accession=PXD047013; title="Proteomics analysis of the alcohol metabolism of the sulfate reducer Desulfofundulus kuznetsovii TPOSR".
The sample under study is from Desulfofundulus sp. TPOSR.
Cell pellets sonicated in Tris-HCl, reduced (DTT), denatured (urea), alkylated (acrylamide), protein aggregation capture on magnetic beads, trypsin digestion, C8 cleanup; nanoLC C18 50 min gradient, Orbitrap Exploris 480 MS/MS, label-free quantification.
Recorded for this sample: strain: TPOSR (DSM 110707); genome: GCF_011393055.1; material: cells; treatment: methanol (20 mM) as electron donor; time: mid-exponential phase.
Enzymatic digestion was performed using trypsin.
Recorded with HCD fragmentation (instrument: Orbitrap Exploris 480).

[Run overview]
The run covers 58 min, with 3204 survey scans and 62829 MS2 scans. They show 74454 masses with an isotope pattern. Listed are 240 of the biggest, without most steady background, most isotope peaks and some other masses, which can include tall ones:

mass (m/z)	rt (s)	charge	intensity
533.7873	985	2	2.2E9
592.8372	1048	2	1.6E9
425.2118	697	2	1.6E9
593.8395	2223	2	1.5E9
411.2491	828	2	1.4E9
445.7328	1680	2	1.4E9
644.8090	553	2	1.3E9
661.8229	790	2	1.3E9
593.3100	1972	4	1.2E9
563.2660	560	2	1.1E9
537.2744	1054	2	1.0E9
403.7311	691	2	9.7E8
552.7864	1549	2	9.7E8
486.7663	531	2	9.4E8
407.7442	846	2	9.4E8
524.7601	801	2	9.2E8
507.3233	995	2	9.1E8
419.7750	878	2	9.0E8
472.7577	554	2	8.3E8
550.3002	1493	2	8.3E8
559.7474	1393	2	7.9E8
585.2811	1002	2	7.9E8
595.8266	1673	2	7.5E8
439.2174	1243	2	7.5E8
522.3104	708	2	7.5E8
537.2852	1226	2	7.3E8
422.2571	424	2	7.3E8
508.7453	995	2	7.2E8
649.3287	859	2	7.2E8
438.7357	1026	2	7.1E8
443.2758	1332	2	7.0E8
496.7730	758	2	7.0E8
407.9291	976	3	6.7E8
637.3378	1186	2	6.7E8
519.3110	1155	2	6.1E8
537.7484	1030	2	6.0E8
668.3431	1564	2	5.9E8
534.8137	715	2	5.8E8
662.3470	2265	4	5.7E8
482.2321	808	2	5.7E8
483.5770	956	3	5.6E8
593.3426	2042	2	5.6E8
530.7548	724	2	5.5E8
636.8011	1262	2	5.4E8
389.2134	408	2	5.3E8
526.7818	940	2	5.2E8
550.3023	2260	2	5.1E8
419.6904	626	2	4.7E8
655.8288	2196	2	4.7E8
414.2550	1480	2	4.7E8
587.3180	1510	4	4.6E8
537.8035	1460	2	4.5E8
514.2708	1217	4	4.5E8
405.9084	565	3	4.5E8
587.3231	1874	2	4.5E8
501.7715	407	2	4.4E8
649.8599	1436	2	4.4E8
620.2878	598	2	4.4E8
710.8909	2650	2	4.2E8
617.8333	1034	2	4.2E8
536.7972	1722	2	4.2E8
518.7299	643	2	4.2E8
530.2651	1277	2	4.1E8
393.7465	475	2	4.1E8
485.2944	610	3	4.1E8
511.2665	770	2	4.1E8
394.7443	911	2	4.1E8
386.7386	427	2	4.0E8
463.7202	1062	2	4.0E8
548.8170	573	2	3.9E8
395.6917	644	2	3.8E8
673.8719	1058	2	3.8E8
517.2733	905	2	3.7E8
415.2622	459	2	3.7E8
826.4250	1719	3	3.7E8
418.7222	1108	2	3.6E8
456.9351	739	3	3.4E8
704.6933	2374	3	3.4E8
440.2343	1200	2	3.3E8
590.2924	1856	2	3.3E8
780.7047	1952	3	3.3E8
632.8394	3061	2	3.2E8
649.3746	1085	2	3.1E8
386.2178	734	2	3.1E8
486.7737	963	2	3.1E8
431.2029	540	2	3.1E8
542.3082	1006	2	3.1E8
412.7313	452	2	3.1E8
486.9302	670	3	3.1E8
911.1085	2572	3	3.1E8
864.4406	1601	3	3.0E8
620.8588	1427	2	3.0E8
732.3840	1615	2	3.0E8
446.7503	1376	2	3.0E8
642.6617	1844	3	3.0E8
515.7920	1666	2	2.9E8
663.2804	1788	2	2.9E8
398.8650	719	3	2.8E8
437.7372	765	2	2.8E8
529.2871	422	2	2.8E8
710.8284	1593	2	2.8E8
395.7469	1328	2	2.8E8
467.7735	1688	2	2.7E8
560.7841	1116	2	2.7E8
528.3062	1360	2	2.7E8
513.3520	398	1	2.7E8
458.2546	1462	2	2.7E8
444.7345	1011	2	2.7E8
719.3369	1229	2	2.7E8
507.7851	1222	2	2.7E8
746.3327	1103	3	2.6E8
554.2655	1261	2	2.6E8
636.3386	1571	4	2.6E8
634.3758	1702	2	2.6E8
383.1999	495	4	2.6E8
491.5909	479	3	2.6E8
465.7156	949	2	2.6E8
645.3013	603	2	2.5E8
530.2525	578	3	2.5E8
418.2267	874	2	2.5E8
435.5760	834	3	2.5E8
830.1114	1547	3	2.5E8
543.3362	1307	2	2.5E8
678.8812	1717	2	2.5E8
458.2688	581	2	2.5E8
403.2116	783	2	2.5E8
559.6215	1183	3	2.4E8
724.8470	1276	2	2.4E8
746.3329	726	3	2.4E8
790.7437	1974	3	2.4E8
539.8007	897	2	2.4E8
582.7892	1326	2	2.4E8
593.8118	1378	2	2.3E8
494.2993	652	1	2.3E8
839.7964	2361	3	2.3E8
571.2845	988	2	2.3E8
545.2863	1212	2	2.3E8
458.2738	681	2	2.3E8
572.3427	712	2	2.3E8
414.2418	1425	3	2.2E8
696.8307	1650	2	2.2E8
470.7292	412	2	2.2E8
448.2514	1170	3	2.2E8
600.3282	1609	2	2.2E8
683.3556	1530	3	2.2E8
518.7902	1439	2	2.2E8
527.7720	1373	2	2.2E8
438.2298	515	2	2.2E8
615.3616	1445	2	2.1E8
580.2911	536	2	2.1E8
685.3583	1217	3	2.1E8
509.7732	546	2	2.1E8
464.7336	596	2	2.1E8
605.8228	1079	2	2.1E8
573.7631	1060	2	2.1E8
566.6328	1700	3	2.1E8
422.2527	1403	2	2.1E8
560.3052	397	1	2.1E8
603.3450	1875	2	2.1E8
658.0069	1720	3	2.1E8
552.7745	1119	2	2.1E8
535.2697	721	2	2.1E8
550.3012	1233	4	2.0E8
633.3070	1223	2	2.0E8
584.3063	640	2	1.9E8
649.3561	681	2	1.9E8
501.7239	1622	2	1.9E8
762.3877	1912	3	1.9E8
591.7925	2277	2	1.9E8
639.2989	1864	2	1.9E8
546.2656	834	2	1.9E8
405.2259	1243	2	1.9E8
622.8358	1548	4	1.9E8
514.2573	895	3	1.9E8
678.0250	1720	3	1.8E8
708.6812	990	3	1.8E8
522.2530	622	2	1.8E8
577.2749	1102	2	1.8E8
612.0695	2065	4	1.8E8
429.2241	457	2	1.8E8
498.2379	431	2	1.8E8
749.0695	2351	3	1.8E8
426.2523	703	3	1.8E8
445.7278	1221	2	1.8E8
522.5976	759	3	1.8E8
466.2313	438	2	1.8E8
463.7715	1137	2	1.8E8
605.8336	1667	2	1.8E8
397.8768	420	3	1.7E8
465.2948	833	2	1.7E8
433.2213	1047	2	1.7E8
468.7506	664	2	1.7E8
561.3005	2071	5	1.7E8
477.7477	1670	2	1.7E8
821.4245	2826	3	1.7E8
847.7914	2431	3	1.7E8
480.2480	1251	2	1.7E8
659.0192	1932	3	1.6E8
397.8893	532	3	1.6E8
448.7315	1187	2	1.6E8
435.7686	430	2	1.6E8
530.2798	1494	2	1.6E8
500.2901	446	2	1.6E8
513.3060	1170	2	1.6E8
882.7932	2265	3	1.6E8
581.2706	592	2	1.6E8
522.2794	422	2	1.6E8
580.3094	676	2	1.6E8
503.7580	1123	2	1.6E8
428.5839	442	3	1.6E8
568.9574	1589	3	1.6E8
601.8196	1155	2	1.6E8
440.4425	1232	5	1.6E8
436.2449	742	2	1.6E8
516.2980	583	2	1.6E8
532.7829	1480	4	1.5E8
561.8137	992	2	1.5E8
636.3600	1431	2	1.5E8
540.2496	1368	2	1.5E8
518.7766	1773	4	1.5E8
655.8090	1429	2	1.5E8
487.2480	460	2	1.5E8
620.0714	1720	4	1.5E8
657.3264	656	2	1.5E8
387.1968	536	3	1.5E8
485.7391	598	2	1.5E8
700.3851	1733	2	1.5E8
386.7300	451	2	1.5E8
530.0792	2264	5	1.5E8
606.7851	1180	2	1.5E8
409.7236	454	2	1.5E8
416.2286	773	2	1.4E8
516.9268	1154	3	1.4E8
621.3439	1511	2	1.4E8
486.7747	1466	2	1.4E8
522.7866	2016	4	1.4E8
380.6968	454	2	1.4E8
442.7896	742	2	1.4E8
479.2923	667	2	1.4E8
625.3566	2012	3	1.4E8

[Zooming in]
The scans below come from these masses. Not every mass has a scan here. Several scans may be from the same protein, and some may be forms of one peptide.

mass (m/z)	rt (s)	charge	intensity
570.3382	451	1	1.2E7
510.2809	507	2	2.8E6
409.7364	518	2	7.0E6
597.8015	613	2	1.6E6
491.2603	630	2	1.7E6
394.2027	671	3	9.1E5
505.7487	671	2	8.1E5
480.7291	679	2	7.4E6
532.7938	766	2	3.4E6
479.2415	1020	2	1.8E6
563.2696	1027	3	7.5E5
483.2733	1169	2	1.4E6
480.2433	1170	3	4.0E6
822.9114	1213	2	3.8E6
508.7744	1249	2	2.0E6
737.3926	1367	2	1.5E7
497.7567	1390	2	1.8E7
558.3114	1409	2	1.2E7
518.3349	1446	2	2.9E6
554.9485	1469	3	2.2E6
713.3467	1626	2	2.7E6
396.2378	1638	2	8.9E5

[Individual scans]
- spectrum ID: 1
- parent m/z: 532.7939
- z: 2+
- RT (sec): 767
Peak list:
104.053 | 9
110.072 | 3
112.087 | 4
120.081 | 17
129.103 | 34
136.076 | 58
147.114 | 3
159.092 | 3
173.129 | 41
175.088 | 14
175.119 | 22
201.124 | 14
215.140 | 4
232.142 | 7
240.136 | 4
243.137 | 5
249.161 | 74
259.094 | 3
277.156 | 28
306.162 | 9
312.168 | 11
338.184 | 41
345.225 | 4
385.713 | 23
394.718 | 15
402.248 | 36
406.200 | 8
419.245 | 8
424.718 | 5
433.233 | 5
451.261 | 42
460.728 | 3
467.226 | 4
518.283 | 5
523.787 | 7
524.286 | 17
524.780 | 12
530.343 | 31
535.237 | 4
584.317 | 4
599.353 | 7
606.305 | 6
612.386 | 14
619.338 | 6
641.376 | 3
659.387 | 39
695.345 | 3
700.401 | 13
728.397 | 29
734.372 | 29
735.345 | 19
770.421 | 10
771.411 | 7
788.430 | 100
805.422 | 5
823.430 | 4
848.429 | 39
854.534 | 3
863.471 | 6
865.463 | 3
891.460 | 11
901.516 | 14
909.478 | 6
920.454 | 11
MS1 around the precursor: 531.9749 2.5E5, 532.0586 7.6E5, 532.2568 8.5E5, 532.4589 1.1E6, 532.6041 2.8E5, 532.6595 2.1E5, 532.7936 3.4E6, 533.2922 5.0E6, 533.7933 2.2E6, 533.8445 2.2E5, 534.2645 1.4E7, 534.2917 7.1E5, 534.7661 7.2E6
Annotated peaks:
mz,ion
175.119,y1
232.142,y2
345.225,y3
402.248,y4
530.343,y5
659.387,y6
788.430,y7
394.718,y7^2
901.516,y8
451.261,y8^2
277.156,b2
406.200,b3
641.376,y6-18
770.421,y7-18
771.411,y7-17
385.713,y7-18^2
249.161,a2
523.787,precursor-18^2
215.140,internal-LE-28
243.137,internal-LE
259.094,internal-EE
112.087,imm R-17
136.076,imm Y
Ranked matches:
- YLEEKGLGR (99%)
From: Leucine--tRNA ligase (leuS, A0A1M6FH36, Desulfofundulus thermosubterraneus)

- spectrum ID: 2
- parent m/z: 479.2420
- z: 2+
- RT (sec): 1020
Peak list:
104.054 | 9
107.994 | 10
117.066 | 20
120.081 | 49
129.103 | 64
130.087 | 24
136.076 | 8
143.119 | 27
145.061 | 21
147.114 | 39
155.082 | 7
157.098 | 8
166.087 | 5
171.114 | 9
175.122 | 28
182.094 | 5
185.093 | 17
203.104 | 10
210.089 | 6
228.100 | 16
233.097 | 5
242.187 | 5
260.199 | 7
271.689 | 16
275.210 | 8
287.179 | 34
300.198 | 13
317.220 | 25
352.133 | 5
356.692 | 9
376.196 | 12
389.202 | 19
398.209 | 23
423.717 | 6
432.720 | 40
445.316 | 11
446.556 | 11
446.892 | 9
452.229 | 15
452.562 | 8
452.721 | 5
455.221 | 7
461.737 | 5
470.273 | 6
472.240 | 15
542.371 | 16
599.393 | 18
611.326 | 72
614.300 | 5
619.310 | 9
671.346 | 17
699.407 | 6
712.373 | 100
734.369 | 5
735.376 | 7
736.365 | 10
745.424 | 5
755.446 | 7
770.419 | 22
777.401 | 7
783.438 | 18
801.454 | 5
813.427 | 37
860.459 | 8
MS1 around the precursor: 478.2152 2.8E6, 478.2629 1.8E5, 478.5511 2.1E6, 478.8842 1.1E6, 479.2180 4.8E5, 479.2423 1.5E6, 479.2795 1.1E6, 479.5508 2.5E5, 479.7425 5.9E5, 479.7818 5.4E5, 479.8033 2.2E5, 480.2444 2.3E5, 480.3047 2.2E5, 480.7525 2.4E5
Annotated peaks:
mz,ion
147.114,y1
260.199,y2
317.220,y3
611.326,y5
712.373,y6
356.692,y6^2
813.427,y7
145.061,b2
129.103,y1-18
130.087,y1-17
242.187,y2-18
300.198,y3-17
398.209,y7-18^2
228.100,b3-18
117.066,a2
352.133,internal-MYG
104.054,imm M
136.076,imm Y
Ranked matches:
- GSTTMYGLK (99%)
From: Dissimilatory sulfite reductase D (DsrD) (SAMN02745219_00874, A0A1M6DA61, Desulfofundulus thermosubterraneus)

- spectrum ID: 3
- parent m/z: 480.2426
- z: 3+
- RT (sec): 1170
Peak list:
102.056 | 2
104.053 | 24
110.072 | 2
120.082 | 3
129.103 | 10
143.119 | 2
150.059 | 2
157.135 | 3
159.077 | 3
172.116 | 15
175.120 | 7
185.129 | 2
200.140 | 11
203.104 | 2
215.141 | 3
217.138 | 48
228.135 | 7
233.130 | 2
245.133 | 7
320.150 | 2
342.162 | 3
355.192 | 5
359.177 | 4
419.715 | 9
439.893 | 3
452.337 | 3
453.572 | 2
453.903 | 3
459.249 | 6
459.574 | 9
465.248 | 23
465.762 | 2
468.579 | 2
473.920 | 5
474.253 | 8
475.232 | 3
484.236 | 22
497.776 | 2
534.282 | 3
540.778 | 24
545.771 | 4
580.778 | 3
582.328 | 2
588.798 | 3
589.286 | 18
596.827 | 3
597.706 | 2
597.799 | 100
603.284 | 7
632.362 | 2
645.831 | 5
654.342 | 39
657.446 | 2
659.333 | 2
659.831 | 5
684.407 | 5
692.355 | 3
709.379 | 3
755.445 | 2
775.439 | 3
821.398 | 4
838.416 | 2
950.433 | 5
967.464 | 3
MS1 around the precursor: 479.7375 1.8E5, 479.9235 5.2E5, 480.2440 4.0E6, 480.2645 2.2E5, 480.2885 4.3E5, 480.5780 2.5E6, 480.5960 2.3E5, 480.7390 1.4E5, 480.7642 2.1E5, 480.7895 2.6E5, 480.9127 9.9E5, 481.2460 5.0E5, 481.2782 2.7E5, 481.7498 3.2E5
Annotated peaks:
mz,ion
175.120,y1
709.379,y6
355.192,y6^2
838.416,y7
419.715,y7^2
967.464,y8
484.236,y8^2
540.778,y9^2
597.799,y10^2
654.342,y11^2
245.133,b2
359.177,b3
534.282,y4-17
692.355,y6-17
821.398,y7-17
950.433,y8-17
475.232,y8-18^2
588.798,y10-18^2
589.286,y10-17^2
645.831,y11-17^2
217.138,a2
159.077,internal-SA
200.140,internal-LN-28
228.135,internal-LN
102.056,imm E
104.053,imm M
Ranked matches:
- MLNIEESAGYRR (99%)
From: DUF4351 domain-containing protein (SAMN02745219_02153, A0A1M6HZT2, Desulfofundulus thermosubterraneus)

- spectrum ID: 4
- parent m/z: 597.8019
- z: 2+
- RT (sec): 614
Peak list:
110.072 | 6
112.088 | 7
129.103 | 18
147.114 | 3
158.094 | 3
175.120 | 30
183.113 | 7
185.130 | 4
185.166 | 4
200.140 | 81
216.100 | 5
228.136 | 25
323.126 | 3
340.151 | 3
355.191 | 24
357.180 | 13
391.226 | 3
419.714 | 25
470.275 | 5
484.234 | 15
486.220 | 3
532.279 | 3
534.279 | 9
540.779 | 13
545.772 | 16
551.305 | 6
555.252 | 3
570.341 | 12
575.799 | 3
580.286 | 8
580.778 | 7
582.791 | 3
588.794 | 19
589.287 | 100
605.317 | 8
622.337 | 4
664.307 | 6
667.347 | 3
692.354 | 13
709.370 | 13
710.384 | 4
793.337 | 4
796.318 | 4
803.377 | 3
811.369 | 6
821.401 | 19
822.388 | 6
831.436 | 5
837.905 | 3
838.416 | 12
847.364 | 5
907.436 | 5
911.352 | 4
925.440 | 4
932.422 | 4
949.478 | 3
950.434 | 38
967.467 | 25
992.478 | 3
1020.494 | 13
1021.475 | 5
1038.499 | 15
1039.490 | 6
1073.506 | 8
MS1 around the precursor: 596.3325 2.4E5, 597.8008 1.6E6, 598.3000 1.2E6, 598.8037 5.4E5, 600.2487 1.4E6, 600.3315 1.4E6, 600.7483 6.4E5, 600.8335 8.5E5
Against scan 3, this peptide measures about 244.12 Da lighter. Recurring here: that scan's y1, y6, y6^2, y7, y7^2, y8, y8^2 and y9^2.
Annotated peaks:
mz,ion
175.120,y1
551.305,y4
622.337,y5
709.370,y6
355.191,y6^2
838.416,y7
419.714,y7^2
967.467,y8
484.234,y8^2
540.779,y9^2
228.136,b2
357.180,b3
486.220,b4
1020.494,b9
158.094,y1-17
534.279,y4-17
605.317,y5-17
692.354,y6-17
821.401,y7-17
950.434,y8-17
340.151,b3-17
555.252,b5-18
847.364,b8-17
200.140,a2
992.478,a9
588.794,precursor-18^2
589.287,precursor-17^2
216.100,internal-SAG
112.088,imm R-17
Ranked matches:
- NIEESAGYRR (99%)
From: DUF4351 domain-containing protein (SAMN02745219_02153, A0A1M6HZT2, Desulfofundulus thermosubterraneus)

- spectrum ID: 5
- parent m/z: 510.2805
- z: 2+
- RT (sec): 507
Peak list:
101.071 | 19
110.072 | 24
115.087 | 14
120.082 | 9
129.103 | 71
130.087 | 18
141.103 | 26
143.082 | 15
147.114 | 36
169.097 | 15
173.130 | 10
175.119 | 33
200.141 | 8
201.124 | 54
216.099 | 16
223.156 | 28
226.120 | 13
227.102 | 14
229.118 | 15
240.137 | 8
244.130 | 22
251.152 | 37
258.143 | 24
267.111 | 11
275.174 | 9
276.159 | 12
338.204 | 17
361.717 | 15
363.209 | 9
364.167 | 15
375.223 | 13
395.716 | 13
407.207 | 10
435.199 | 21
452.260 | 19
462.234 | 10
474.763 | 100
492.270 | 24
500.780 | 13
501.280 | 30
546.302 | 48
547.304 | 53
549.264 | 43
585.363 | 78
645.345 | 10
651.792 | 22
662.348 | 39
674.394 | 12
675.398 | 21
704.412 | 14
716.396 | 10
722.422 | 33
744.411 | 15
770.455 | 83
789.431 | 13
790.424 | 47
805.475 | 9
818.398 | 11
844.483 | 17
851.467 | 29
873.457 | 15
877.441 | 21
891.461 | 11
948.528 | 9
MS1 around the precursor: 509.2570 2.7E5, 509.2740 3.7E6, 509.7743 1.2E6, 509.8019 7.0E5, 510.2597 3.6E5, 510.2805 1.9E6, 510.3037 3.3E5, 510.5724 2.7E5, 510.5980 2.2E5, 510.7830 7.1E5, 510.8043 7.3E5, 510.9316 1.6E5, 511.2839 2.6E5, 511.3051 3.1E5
Annotated peaks:
mz,ion
147.114,y1
276.159,y2
375.223,y3
585.363,y5
722.422,y6
361.717,y6^2
851.467,y7
948.528,y8
474.763,y8^2
169.097,b2
435.199,b4
645.345,b6
744.411,b7
873.457,b8
129.103,y1-18
130.087,y1-17
258.143,y2-18
704.412,y6-18
141.103,a2
407.207,a4
501.280,precursor-18^2
364.167,internal-PEH
110.072,imm H
Ranked matches:
- APEHPLVEK (99%)
From: Leucine--tRNA ligase (leuS, A0A1M6FH36, Desulfofundulus thermosubterraneus)

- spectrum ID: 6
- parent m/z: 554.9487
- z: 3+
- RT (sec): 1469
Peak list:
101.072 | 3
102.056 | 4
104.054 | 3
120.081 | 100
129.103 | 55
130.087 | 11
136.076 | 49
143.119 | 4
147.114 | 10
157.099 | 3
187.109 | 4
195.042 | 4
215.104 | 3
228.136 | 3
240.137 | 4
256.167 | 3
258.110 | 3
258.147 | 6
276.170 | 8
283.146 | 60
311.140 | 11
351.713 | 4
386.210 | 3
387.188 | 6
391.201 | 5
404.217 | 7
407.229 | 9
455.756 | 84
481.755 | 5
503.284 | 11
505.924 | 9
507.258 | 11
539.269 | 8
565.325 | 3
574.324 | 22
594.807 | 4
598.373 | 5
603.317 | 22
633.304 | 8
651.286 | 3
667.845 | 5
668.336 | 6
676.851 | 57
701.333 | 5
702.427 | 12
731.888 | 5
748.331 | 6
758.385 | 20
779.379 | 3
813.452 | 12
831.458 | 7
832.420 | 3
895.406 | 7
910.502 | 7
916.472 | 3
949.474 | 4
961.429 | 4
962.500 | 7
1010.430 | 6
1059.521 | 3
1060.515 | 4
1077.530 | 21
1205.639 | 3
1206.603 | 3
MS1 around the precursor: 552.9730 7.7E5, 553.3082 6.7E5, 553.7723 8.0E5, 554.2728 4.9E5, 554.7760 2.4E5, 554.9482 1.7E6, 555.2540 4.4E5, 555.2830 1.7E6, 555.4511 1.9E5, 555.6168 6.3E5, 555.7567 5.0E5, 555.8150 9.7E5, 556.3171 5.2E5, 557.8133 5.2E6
Annotated peaks:
mz,ion
147.114,y1
404.217,y3
503.284,y4
574.324,y5
351.713,y6^2
831.458,y7
962.500,y8
481.755,y8^2
1077.530,y9
539.269,y9^2
603.317,y10^2
676.851,y11^2
758.385,y12^2
505.924,y12^3
311.140,b2
701.333,b5
129.103,y1-18
130.087,y1-17
258.147,y2-18
386.210,y3-18
387.188,y3-17
813.452,y7-18
407.229,y7-18^2
1059.521,y9-18
594.807,y10-17^2
667.845,y11-18^2
668.336,y11-17^2
283.146,a2
228.136,internal-VQ
258.110,internal-QE
276.170,internal-FK
391.201,internal-FKD
101.072,imm Q
102.056,imm E
104.054,imm M
120.081,imm F
136.076,imm Y
Ranked matches:
- FYFKDMEKAVQEK (99%)
From: Dissimilatory sulfite reductase D (DsrD) (SAMN02745219_00874, A0A1M6DA61, Desulfofundulus thermosubterraneus)
Likely co-fragmented peptide: VDFDTEMPR, charge 2, m/z 555.25; its peaks: b2 215.104, y5 633.304, y6 748.331, y7 895.406, y8 1010.430

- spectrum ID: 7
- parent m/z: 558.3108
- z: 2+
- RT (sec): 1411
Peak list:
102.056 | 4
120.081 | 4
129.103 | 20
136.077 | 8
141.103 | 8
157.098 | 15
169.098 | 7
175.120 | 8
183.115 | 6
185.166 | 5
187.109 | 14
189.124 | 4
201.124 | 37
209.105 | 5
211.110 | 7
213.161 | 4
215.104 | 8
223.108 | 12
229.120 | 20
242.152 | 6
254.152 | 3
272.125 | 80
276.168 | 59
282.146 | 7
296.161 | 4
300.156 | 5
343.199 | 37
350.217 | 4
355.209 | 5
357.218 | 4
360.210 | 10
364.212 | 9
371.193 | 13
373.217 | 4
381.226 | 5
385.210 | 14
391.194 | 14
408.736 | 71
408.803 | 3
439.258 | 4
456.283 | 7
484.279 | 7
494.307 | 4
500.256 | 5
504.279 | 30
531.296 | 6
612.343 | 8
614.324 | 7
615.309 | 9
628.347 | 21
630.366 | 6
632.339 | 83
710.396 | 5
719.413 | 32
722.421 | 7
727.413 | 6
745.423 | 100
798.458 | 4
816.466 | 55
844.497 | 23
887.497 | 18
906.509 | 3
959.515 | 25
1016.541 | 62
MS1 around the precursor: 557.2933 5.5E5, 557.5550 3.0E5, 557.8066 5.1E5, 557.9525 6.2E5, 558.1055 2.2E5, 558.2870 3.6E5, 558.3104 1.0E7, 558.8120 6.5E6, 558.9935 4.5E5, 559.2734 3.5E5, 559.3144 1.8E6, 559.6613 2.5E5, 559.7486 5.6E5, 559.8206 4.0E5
Annotated peaks:
mz,ion
175.120,y1
276.168,y2
391.194,y3
504.279,y4
632.339,y5
745.423,y6
373.217,y6^2
844.497,y7
959.515,y8
1016.541,y9
157.098,b2
272.125,b3
371.193,b4
484.279,b5
612.343,b6
614.324,y5-18
615.309,y5-17
727.413,y6-18
364.212,y6-18^2
500.256,y9-17^2
129.103,a2
343.199,a4
456.283,a5
185.166,internal-VL-28
187.109,internal-DV-28
201.124,internal-ID-28
213.161,internal-VL
215.104,internal-DV
229.120,internal-ID
242.152,internal-LQ
385.210,internal-GDVL
Ranked matches:
- VGDVLQIDTR (99%)
From: Elongation factor P (efp, A0A1M6GIG3, Desulfofundulus thermosubterraneus)

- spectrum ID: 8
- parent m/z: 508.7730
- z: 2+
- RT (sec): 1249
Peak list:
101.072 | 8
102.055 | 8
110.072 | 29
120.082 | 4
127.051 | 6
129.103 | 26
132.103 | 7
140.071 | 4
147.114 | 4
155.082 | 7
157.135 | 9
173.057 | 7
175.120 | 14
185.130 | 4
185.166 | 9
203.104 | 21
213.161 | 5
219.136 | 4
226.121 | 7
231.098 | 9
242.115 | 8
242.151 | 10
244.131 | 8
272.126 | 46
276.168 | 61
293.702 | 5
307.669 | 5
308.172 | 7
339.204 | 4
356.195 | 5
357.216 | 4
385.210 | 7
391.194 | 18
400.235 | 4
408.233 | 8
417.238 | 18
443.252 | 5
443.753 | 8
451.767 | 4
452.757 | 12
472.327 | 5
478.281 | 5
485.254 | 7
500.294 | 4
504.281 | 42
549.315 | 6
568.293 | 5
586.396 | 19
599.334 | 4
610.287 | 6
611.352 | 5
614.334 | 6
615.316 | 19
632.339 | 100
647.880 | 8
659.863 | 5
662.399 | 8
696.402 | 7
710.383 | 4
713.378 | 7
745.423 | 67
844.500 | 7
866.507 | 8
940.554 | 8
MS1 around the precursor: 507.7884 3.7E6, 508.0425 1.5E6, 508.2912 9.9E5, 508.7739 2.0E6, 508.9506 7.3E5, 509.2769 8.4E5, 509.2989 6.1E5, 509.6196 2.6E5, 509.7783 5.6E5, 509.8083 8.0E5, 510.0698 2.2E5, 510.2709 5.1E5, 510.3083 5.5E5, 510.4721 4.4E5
Against scan 7, this peptide measures about 99.08 Da lighter. Shared peaks include scan 7's y1, y2, y3, y4, y5, y6 and y7. Shifted by that mass: that scan's b5 to 385.210 (b4 here).
Annotated peaks:
mz,ion
175.120,y1
276.168,y2
391.194,y3
504.281,y4
632.339,y5
745.423,y6
844.500,y7
173.057,b2
272.126,b3
385.210,b4
614.334,y5-18
615.316,y5-17
307.669,y5-18^2
244.131,a3
357.216,a4
185.166,internal-VL-28
213.161,internal-VL
242.151,internal-LQ
101.072,imm Q
Ranked matches:
- GDVLQIDTR (99%)
From: Elongation factor P (efp, A0A1M6GIG3, Desulfofundulus thermosubterraneus)

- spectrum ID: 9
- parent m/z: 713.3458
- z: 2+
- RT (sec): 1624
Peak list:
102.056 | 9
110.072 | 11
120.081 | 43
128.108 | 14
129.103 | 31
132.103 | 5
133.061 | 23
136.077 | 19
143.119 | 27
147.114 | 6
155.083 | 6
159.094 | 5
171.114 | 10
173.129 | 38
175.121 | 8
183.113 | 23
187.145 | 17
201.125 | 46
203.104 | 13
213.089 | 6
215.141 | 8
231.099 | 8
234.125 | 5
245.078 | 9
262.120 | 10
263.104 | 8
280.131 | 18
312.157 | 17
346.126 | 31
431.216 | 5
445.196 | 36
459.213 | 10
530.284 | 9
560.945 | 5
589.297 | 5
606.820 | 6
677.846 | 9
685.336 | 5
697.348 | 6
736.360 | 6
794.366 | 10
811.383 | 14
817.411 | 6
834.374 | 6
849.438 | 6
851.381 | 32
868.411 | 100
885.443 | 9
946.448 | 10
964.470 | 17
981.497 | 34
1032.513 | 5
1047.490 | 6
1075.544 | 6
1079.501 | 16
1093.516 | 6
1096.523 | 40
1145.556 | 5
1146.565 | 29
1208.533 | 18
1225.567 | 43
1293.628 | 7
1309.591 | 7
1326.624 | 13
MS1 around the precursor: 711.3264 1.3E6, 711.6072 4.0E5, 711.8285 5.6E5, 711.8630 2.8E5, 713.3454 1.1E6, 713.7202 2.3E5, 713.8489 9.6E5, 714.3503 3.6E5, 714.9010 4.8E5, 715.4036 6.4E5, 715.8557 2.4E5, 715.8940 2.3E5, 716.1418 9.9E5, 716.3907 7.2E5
Annotated peaks:
mz,ion
133.061,y1
280.131,y2
697.348,y5
811.383,y6
868.411,y7
981.497,y8
1096.523,y9
1225.567,y10
1326.624,y11
201.125,b2
445.196,b4
885.443,b8
1032.513,b9
1146.565,b10
1293.628,b11
262.120,y2-18
263.104,y2-17
794.366,y6-17
851.381,y7-17
964.470,y8-17
1079.501,y9-17
1208.533,y10-17
1309.591,y11-17
183.113,b2-18
312.157,b3-18
173.129,a2
143.119,internal-IG-28
171.114,internal-IG
203.104,internal-TE-28
213.089,internal-TE-18
231.099,internal-TE
245.078,internal-ED
346.126,internal-TED
459.213,internal-TEDI
102.056,imm E
120.081,imm F
Ranked matches:
- VTEDIGNRFNFN (99%)
From: Leucine--tRNA ligase (leuS, A0A1M6FH36, Desulfofundulus thermosubterraneus)

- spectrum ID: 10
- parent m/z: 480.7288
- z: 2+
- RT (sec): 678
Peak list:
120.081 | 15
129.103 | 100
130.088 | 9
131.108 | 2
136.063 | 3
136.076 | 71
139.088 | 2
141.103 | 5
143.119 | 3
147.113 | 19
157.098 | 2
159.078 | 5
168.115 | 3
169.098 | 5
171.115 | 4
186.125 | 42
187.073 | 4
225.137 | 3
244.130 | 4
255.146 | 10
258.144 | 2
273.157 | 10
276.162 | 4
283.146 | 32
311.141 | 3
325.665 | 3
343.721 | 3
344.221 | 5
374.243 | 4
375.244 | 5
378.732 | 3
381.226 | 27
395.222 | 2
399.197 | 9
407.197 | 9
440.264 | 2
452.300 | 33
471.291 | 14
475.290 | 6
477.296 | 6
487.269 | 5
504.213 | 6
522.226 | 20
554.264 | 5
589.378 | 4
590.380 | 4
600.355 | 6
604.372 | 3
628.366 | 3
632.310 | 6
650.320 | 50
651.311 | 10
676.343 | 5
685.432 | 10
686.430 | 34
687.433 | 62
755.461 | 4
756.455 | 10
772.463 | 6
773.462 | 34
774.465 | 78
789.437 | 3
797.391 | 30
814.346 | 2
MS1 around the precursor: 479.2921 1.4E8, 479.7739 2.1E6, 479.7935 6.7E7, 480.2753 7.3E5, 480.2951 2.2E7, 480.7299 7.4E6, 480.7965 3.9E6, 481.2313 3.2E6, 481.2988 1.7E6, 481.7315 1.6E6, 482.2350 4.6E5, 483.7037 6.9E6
Annotated peaks:
mz,ion
147.113,y1
407.197,y3
522.226,y4
650.320,y5
325.665,y5^2
797.391,y6
399.197,y6^2
311.141,b2
554.264,b4
814.346,b6
129.103,y1-18
130.088,y1-17
258.144,y2-18
504.213,y4-18
632.310,y5-18
283.146,a2
120.081,imm F
136.076,imm Y
Ranked matches:
- YFKDMEK (99%)
From: Dissimilatory sulfite reductase D (DsrD) (SAMN02745219_00874, A0A1M6DA61, Desulfofundulus thermosubterraneus)

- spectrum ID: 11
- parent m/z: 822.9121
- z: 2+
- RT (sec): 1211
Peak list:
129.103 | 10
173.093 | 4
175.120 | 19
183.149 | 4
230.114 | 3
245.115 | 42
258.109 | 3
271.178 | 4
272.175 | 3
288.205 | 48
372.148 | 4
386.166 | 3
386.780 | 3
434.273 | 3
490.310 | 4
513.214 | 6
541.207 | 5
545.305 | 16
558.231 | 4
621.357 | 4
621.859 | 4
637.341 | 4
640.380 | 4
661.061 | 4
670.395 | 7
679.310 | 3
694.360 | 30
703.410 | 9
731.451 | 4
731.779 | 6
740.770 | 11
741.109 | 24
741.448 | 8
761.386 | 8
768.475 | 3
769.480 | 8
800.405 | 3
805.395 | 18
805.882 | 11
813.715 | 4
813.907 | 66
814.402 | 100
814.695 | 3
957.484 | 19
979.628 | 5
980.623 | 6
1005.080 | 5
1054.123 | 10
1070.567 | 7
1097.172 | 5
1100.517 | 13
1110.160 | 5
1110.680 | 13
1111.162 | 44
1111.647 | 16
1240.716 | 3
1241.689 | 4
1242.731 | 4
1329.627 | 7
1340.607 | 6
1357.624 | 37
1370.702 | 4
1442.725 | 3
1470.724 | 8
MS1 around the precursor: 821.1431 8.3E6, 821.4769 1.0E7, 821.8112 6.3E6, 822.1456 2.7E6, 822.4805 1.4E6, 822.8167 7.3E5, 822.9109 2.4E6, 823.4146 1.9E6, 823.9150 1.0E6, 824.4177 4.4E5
Annotated peaks:
mz,ion
175.120,y1
288.205,y2
545.305,y5
761.386,y7
637.341,y11^2
694.360,y12^2
258.109,b2
372.148,b3
558.231,b4
1100.517,b9
1357.624,b12
679.310,b12^2
1470.724,b13
271.178,y2-17
957.484,y9-17
1070.567,y10-17
1370.702,y12-17
541.207,b4-17
1340.607,b12-17
230.114,a2
1329.627,a12
813.907,precursor-18^2
814.402,precursor-17^2
Ranked matches:
- QENWIGRSEGAEIR (99%)
From: Leucine--tRNA ligase (leuS, A0A1M6FH36, Desulfofundulus thermosubterraneus)

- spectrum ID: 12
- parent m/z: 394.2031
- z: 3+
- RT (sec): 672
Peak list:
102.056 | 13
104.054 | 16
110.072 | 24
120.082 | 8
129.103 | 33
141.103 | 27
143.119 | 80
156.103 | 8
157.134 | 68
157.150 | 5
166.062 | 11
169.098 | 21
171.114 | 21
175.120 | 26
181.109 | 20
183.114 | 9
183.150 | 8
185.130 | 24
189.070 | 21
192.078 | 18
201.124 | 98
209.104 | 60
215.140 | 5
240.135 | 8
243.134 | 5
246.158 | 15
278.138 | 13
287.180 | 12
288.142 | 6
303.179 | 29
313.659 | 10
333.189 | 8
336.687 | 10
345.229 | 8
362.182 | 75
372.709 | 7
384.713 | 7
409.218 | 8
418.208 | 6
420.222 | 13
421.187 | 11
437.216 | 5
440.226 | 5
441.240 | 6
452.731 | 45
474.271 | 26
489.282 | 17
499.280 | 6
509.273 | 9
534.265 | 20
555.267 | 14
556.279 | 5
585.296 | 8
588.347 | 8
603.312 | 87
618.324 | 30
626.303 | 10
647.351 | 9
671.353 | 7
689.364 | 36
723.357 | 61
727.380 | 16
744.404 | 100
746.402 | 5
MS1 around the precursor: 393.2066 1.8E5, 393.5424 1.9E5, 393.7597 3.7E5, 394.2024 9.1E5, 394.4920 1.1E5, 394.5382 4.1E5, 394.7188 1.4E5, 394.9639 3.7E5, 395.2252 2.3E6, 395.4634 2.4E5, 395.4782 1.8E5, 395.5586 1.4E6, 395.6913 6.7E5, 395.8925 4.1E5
Annotated peaks:
mz,ion
175.120,y1
303.179,y2
418.208,y3
555.267,y4
278.138,y4^2
626.303,y5
313.659,y5^2
723.357,y6
362.182,y6^2
440.226,y8^2
171.114,b2
143.119,a2
288.142,internal-VMG
421.187,internal-PAHD
104.054,imm M
110.072,imm H
Ranked matches:
- AVMGVPAHDQR (99%)
From: Leucine--tRNA ligase (leuS, A0A1M6FH36, Desulfofundulus thermosubterraneus)

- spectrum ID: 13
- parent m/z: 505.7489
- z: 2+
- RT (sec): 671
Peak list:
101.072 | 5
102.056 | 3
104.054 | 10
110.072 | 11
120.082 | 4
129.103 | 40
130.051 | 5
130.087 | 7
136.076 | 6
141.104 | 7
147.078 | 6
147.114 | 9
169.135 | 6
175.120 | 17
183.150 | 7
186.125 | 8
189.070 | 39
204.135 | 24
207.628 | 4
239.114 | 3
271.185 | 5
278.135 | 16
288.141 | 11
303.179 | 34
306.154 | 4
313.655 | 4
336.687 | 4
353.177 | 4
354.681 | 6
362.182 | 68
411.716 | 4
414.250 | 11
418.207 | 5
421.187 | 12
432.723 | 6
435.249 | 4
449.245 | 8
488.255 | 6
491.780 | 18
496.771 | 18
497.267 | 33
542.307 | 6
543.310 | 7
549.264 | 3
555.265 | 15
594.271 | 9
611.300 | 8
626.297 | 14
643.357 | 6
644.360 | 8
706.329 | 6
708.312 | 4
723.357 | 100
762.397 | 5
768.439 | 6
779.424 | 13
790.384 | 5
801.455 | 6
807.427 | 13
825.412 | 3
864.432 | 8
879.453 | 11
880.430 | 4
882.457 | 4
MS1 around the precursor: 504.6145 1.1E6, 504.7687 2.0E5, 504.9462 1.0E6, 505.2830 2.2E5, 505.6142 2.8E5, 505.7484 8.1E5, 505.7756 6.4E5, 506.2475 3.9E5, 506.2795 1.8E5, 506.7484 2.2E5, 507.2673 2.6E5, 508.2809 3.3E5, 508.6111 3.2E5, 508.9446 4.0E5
Relative to scan 12, the neutral mass is about 170.10 Da lighter. The two peak together, so the shorter may have broken off the longer in the ion source. Recurring here: that scan's y2, y3, y4, y4^2, y5, y5^2, y6 and y6^2.
Annotated peaks:
mz,ion
175.120,y1
303.179,y2
418.207,y3
555.265,y4
278.135,y4^2
626.297,y5
313.655,y5^2
723.357,y6
362.182,y6^2
411.716,y7^2
879.453,y8
189.070,b2
288.141,b3
708.312,b7
706.329,y6-17
353.177,y6-18^2
421.187,internal-PAHD
101.072,imm Q
104.054,imm M
110.072,imm H
Ranked matches:
- MGVPAHDQR (99%)
From: Leucine--tRNA ligase (leuS, A0A1M6FH36, Desulfofundulus thermosubterraneus)

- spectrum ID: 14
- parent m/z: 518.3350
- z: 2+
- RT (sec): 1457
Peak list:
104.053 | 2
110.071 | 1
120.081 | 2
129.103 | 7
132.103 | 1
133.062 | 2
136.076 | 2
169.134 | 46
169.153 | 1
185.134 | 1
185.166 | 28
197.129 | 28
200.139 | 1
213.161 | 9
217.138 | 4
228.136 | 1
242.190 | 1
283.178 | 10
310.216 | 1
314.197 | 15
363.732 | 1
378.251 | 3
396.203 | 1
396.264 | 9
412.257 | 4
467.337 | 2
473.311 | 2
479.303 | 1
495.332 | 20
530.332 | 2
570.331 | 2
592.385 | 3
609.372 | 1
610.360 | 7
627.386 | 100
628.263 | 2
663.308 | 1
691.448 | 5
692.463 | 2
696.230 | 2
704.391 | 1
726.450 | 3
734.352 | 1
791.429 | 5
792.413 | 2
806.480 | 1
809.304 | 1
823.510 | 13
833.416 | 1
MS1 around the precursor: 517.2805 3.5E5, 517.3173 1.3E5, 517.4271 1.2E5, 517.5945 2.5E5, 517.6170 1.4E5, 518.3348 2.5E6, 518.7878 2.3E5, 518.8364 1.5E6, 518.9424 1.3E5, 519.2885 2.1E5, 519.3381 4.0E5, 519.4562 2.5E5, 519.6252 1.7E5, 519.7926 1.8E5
Annotated peaks:
mz,ion
133.062,y1
473.311,y4
530.332,y5
627.386,y6
314.197,y6^2
726.450,y7
363.732,y7^2
823.510,y8
412.257,y8^2
213.161,b2
310.216,b3
691.448,b7
610.360,y6-17
806.480,y8-17
185.166,a2
169.134,internal-PV-28
197.129,internal-PV
242.190,internal-KL
283.178,internal-PGK
396.264,internal-PGKL
479.303,internal-PVPGK
495.332,internal-PGKLV
592.385,internal-PVPGKL
Ranked matches:
- VIPVPGKLVN (99%)
From: Leucine--tRNA ligase (leuS, A0A1M6FH36, Desulfofundulus thermosubterraneus)

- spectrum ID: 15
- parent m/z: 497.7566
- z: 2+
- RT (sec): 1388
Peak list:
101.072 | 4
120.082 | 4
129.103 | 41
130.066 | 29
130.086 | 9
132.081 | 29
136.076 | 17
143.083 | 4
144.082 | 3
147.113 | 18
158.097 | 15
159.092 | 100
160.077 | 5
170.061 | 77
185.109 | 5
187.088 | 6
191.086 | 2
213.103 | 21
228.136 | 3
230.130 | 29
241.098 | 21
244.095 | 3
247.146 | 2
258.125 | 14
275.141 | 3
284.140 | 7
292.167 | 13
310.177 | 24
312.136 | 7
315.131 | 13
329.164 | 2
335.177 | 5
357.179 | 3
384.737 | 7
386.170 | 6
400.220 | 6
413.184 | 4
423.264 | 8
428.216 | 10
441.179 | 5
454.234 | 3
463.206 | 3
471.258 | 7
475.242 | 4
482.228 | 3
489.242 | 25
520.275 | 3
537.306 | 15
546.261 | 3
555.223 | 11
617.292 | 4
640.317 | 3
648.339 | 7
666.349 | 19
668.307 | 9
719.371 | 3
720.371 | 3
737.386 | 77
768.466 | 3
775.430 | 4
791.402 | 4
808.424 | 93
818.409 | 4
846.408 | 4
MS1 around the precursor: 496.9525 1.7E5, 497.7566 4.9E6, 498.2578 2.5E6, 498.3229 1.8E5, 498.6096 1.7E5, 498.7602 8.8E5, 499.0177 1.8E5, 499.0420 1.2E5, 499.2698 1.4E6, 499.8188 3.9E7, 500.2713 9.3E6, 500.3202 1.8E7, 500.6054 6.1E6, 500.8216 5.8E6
Annotated peaks:
mz,ion
147.113,y1
310.177,y2
423.264,y3
537.306,y4
666.349,y5
737.386,y6
808.424,y7
258.125,b2
329.164,b3
129.103,y1-18
130.086,y1-17
292.167,y2-18
520.275,y4-17
648.339,y5-18
719.371,y6-18
791.402,y7-17
555.223,b5-17
668.307,b6-17
230.130,a2
489.242,precursor-17^2
143.083,internal-AA
228.136,internal-NL
244.095,internal-EN
315.131,internal-AEN
357.179,internal-ENL
386.170,internal-AAEN
428.216,internal-AENL
136.076,imm Y
159.092,imm W
Ranked matches:
- WAAENLYK (99%)
From: Leucine--tRNA ligase (leuS, A0A1M6FH36, Desulfofundulus thermosubterraneus)

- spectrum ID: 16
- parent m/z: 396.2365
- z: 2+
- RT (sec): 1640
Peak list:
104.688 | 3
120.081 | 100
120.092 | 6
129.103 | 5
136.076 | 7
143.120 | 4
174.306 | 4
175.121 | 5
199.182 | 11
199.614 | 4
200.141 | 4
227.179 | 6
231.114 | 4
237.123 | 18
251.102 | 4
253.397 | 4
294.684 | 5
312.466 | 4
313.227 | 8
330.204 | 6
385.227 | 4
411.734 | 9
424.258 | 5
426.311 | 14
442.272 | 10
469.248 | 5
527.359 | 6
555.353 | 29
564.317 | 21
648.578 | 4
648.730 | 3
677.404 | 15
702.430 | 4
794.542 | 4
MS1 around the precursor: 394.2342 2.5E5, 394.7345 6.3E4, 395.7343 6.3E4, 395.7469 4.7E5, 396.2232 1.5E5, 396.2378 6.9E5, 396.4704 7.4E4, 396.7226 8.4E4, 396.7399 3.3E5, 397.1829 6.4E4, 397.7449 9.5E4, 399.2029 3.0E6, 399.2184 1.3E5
Annotated peaks:
mz,ion
237.123,y2
200.141,b2
313.227,b3
426.311,b4
555.353,b5
702.430,b6
527.359,a5
199.182,internal-IL-28
227.179,internal-IL
120.081,imm F
Ranked matches:
- KAILEFA (90%)
From: Dissimilatory sulfite reductase D (DsrD) (SAMN02745219_00874, A0A1M6DA61, Desulfofundulus thermosubterraneus)

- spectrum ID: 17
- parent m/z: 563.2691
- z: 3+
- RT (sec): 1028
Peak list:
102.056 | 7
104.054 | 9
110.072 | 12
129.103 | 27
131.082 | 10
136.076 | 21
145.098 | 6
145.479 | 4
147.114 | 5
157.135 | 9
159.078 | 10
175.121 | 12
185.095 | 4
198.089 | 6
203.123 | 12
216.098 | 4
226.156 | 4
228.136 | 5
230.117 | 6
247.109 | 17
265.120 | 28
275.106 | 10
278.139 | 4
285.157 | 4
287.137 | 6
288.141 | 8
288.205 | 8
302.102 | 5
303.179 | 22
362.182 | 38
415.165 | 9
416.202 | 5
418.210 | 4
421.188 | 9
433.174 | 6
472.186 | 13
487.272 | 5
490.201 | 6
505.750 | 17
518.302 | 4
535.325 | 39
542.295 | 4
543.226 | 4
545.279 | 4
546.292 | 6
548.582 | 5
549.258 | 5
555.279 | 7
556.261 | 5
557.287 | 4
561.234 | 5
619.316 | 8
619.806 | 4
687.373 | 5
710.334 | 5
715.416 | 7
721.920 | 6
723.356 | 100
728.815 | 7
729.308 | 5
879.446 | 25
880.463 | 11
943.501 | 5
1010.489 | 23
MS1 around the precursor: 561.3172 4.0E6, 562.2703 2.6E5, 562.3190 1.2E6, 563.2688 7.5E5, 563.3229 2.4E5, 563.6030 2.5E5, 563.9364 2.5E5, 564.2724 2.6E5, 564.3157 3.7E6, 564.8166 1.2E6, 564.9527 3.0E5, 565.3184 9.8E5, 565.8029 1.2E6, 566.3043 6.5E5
Compared with scan 12, this peptide measures about 507.20 Da heavier. The peaks in common include scan 12's y1, y2, y3, y4^2, y6 and y6^2.
Annotated peaks:
mz,ion
175.121,y1
303.179,y2
418.210,y3
278.139,y4^2
723.356,y6
362.182,y6^2
879.446,y8
1010.489,y9
505.750,y9^2
555.279,y10^2
619.316,y12^2
275.106,b2-18
433.174,b4-18
490.201,b5-18
561.234,b6-18
102.056,a1
265.120,a2
131.082,internal-GT-28
159.078,internal-GT
198.089,internal-GTG-18
216.098,internal-GTG
228.136,internal-GAV
287.137,internal-GTGA
288.141,internal-VMG
421.188,internal-PAHD
104.054,imm M
110.072,imm H
136.076,imm Y
Ranked matches:
- EYGTGAVMGVPAHDQR (99%)
From: Leucine--tRNA ligase (leuS, A0A1M6FH36, Desulfofundulus thermosubterraneus)

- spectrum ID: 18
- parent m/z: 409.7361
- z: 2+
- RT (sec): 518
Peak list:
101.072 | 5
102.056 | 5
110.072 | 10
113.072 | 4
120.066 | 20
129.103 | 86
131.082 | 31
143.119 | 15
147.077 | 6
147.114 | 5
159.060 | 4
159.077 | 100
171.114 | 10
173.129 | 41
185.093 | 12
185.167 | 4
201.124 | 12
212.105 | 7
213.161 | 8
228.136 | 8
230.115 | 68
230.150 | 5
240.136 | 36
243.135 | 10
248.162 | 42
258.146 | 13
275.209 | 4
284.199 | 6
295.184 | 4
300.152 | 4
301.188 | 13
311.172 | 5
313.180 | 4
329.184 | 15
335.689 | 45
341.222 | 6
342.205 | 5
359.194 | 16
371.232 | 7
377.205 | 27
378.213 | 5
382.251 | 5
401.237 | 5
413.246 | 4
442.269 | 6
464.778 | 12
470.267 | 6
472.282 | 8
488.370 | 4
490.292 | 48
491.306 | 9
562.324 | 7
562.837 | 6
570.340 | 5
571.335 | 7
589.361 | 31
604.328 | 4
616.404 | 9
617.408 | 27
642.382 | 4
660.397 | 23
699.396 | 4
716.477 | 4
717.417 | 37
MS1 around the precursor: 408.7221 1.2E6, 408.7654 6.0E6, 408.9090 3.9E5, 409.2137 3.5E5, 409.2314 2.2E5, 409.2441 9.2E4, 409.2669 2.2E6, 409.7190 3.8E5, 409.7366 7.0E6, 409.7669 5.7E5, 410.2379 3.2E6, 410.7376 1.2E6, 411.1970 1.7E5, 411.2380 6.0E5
Annotated peaks:
mz,ion
120.066,y1
248.162,y2
377.205,y3
490.292,y4
589.361,y5
295.184,y5^2
660.397,y6
717.417,y7
159.077,b2
230.115,b3
329.184,b4
442.269,b5
102.056,y1-18
230.150,y2-18
359.194,y3-18
472.282,y4-18
642.382,y6-18
212.105,b3-18
311.172,b4-18
131.082,a2
301.188,a4
143.119,internal-AV-28
171.114,internal-AV
185.167,internal-VI-28
213.161,internal-VI
228.136,internal-GAV
240.136,internal-EK-18
243.135,internal-IE
258.146,internal-EK
284.199,internal-AVI
341.222,internal-GAVI
342.205,internal-VIE
371.232,internal-IEK
Ranked matches:
- TGAVIEKT (99%)
From: Elongation factor P (efp, A0A1M6GIG3, Desulfofundulus thermosubterraneus)

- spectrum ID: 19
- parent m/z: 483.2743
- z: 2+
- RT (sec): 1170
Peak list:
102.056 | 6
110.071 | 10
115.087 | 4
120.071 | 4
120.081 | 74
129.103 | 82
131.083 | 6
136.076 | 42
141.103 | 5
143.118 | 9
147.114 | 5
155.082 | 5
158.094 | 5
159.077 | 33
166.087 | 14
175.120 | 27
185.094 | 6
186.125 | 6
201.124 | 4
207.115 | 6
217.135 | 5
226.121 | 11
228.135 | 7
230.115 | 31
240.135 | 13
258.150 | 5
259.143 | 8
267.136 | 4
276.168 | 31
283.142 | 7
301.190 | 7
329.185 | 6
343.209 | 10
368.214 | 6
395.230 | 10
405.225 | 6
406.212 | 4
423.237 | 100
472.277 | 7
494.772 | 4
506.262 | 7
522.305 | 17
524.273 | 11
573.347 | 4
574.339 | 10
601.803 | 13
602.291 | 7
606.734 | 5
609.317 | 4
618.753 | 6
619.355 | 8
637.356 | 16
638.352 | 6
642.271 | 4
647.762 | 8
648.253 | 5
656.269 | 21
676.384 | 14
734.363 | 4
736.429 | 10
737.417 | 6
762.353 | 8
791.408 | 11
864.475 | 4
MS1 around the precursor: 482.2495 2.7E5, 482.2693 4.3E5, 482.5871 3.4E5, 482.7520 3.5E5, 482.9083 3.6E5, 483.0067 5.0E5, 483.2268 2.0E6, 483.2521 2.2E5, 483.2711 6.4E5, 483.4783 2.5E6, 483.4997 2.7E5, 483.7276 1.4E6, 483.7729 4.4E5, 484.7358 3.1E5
Against scan 18, the neutral mass is about 147.08 Da heavier. The peaks in common include that scan's b2, b3 and b4. Moved by the same mass: that scan's y1 to 267.136 (y2 here), y2 to 395.230 (y3 here), y3 to 524.273 (y4 here), y4 to 637.356 (y5 here), y5 to 736.429 (y6 here).
Annotated peaks:
mz,ion
166.087,y1
267.136,y2
395.230,y3
524.273,y4
637.356,y5
736.429,y6
159.077,b2
230.115,b3
329.185,b4
506.262,y4-18
619.355,y5-18
131.083,a2
301.190,a4
228.135,internal-GAV
472.277,internal-IEKT
102.056,imm E
120.081,imm F
Ranked matches:
- TGAVIEKTF (90%)
From: Elongation factor P (efp, A0A1M6GIG3, Desulfofundulus thermosubterraneus)

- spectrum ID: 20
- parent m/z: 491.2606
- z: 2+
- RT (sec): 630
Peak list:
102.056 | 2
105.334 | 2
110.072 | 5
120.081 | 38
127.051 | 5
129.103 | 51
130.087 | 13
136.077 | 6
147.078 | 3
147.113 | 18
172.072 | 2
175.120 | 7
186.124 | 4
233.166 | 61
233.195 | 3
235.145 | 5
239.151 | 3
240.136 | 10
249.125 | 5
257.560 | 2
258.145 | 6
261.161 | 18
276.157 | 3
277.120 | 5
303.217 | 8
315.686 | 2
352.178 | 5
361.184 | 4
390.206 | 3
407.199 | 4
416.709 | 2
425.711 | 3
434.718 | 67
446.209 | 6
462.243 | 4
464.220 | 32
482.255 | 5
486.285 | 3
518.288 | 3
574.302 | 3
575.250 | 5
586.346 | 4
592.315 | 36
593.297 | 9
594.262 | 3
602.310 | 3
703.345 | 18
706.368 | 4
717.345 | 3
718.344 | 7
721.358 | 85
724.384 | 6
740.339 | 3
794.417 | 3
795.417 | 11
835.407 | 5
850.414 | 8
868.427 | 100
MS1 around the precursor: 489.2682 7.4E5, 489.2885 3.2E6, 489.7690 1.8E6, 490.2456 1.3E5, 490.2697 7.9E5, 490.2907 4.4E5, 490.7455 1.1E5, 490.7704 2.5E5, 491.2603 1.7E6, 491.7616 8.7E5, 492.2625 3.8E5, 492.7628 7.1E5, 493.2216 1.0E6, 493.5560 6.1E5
Annotated peaks:
mz,ion
147.113,y1
276.157,y2
407.199,y3
464.220,y4
592.315,y5
721.358,y6
361.184,y6^2
868.427,y7
434.718,y7^2
261.161,b2
390.206,b3
706.368,b6
835.407,b7
129.103,y1-18
130.087,y1-17
258.145,y2-18
446.209,y4-18
574.302,y5-18
703.345,y6-18
352.178,y6-18^2
850.414,y7-18
425.711,y7-18^2
233.166,a2
482.255,precursor-18^2
186.124,internal-KG
249.125,internal-FE-28
277.120,internal-FE
102.056,imm E
120.081,imm F
Ranked matches:
- IFEKGMEK (99%)
From: DUF4351 domain-containing protein (SAMN02745219_02153, A0A1M6HZT2, Desulfofundulus thermosubterraneus)

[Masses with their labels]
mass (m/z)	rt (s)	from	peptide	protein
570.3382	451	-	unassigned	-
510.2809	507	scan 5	APEHPLVEK	leuS
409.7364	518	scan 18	TGAVIEKT	efp
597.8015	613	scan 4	NIEESAGYRR	DUF4351 domain-containing protein (A0A1M6HZT2)
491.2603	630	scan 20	IFEKGMEK	DUF4351 domain-containing protein (A0A1M6HZT2)
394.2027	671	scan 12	AVMGVPAHDQR	leuS
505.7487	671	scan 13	MGVPAHDQR	leuS
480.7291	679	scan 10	YFKDMEK	Dissimilatory sulfite reductase D (DsrD) (A0A1M6DA61)
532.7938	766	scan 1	YLEEKGLGR	leuS
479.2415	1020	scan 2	GSTTMYGLK	Dissimilatory sulfite reductase D (DsrD) (A0A1M6DA61)
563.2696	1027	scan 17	EYGTGAVMGVPAHDQR	leuS
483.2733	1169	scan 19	TGAVIEKTF	efp
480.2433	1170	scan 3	MLNIEESAGYRR	DUF4351 domain-containing protein (A0A1M6HZT2)
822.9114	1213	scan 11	QENWIGRSEGAEIR	leuS
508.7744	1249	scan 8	GDVLQIDTR	efp
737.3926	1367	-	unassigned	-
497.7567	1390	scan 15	WAAENLYK	leuS
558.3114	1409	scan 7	VGDVLQIDTR	efp
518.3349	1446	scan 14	VIPVPGKLVN	leuS
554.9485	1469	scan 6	FYFKDMEKAVQEK	Dissimilatory sulfite reductase D (DsrD) (A0A1M6DA61)
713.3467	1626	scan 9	VTEDIGNRFNFN	leuS
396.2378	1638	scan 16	KAILEFA	Dissimilatory sulfite reductase D (DsrD) (A0A1M6DA61)

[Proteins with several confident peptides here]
- Scans 1, 5, 9, 11, 12, 13, 14, 15 and 17: 9 peptides of Leucine--tRNA ligase (leuS, A0A1M6FH36, Desulfofundulus thermosubterraneus). These scans cover residues 67-74, 270-283, 312-320, 382-397, 456-464, 726-737 and 863-872 of its 876 residues.
- Scans 2, 6, 10 and 16: 4 peptides of Dissimilatory sulfite reductase D (DsrD) (SAMN02745219_00874, A0A1M6DA61, Desulfofundulus thermosubterraneus). These scans cover residues 6-12, 20-32 and 60-68 of its 78 residues.
- Scans 3, 4 and 20: 3 peptides of DUF4351 domain-containing protein (SAMN02745219_02153, A0A1M6HZT2, Desulfofundulus thermosubterraneus). These scans cover residues 234-253 of its 314 residues.
- Scans 7, 8, 18 and 19: 4 peptides of Elongation factor P (efp, A0A1M6GIG3, Desulfofundulus thermosubterraneus). These scans cover residues 46-54 and 168-177 of its 185 residues.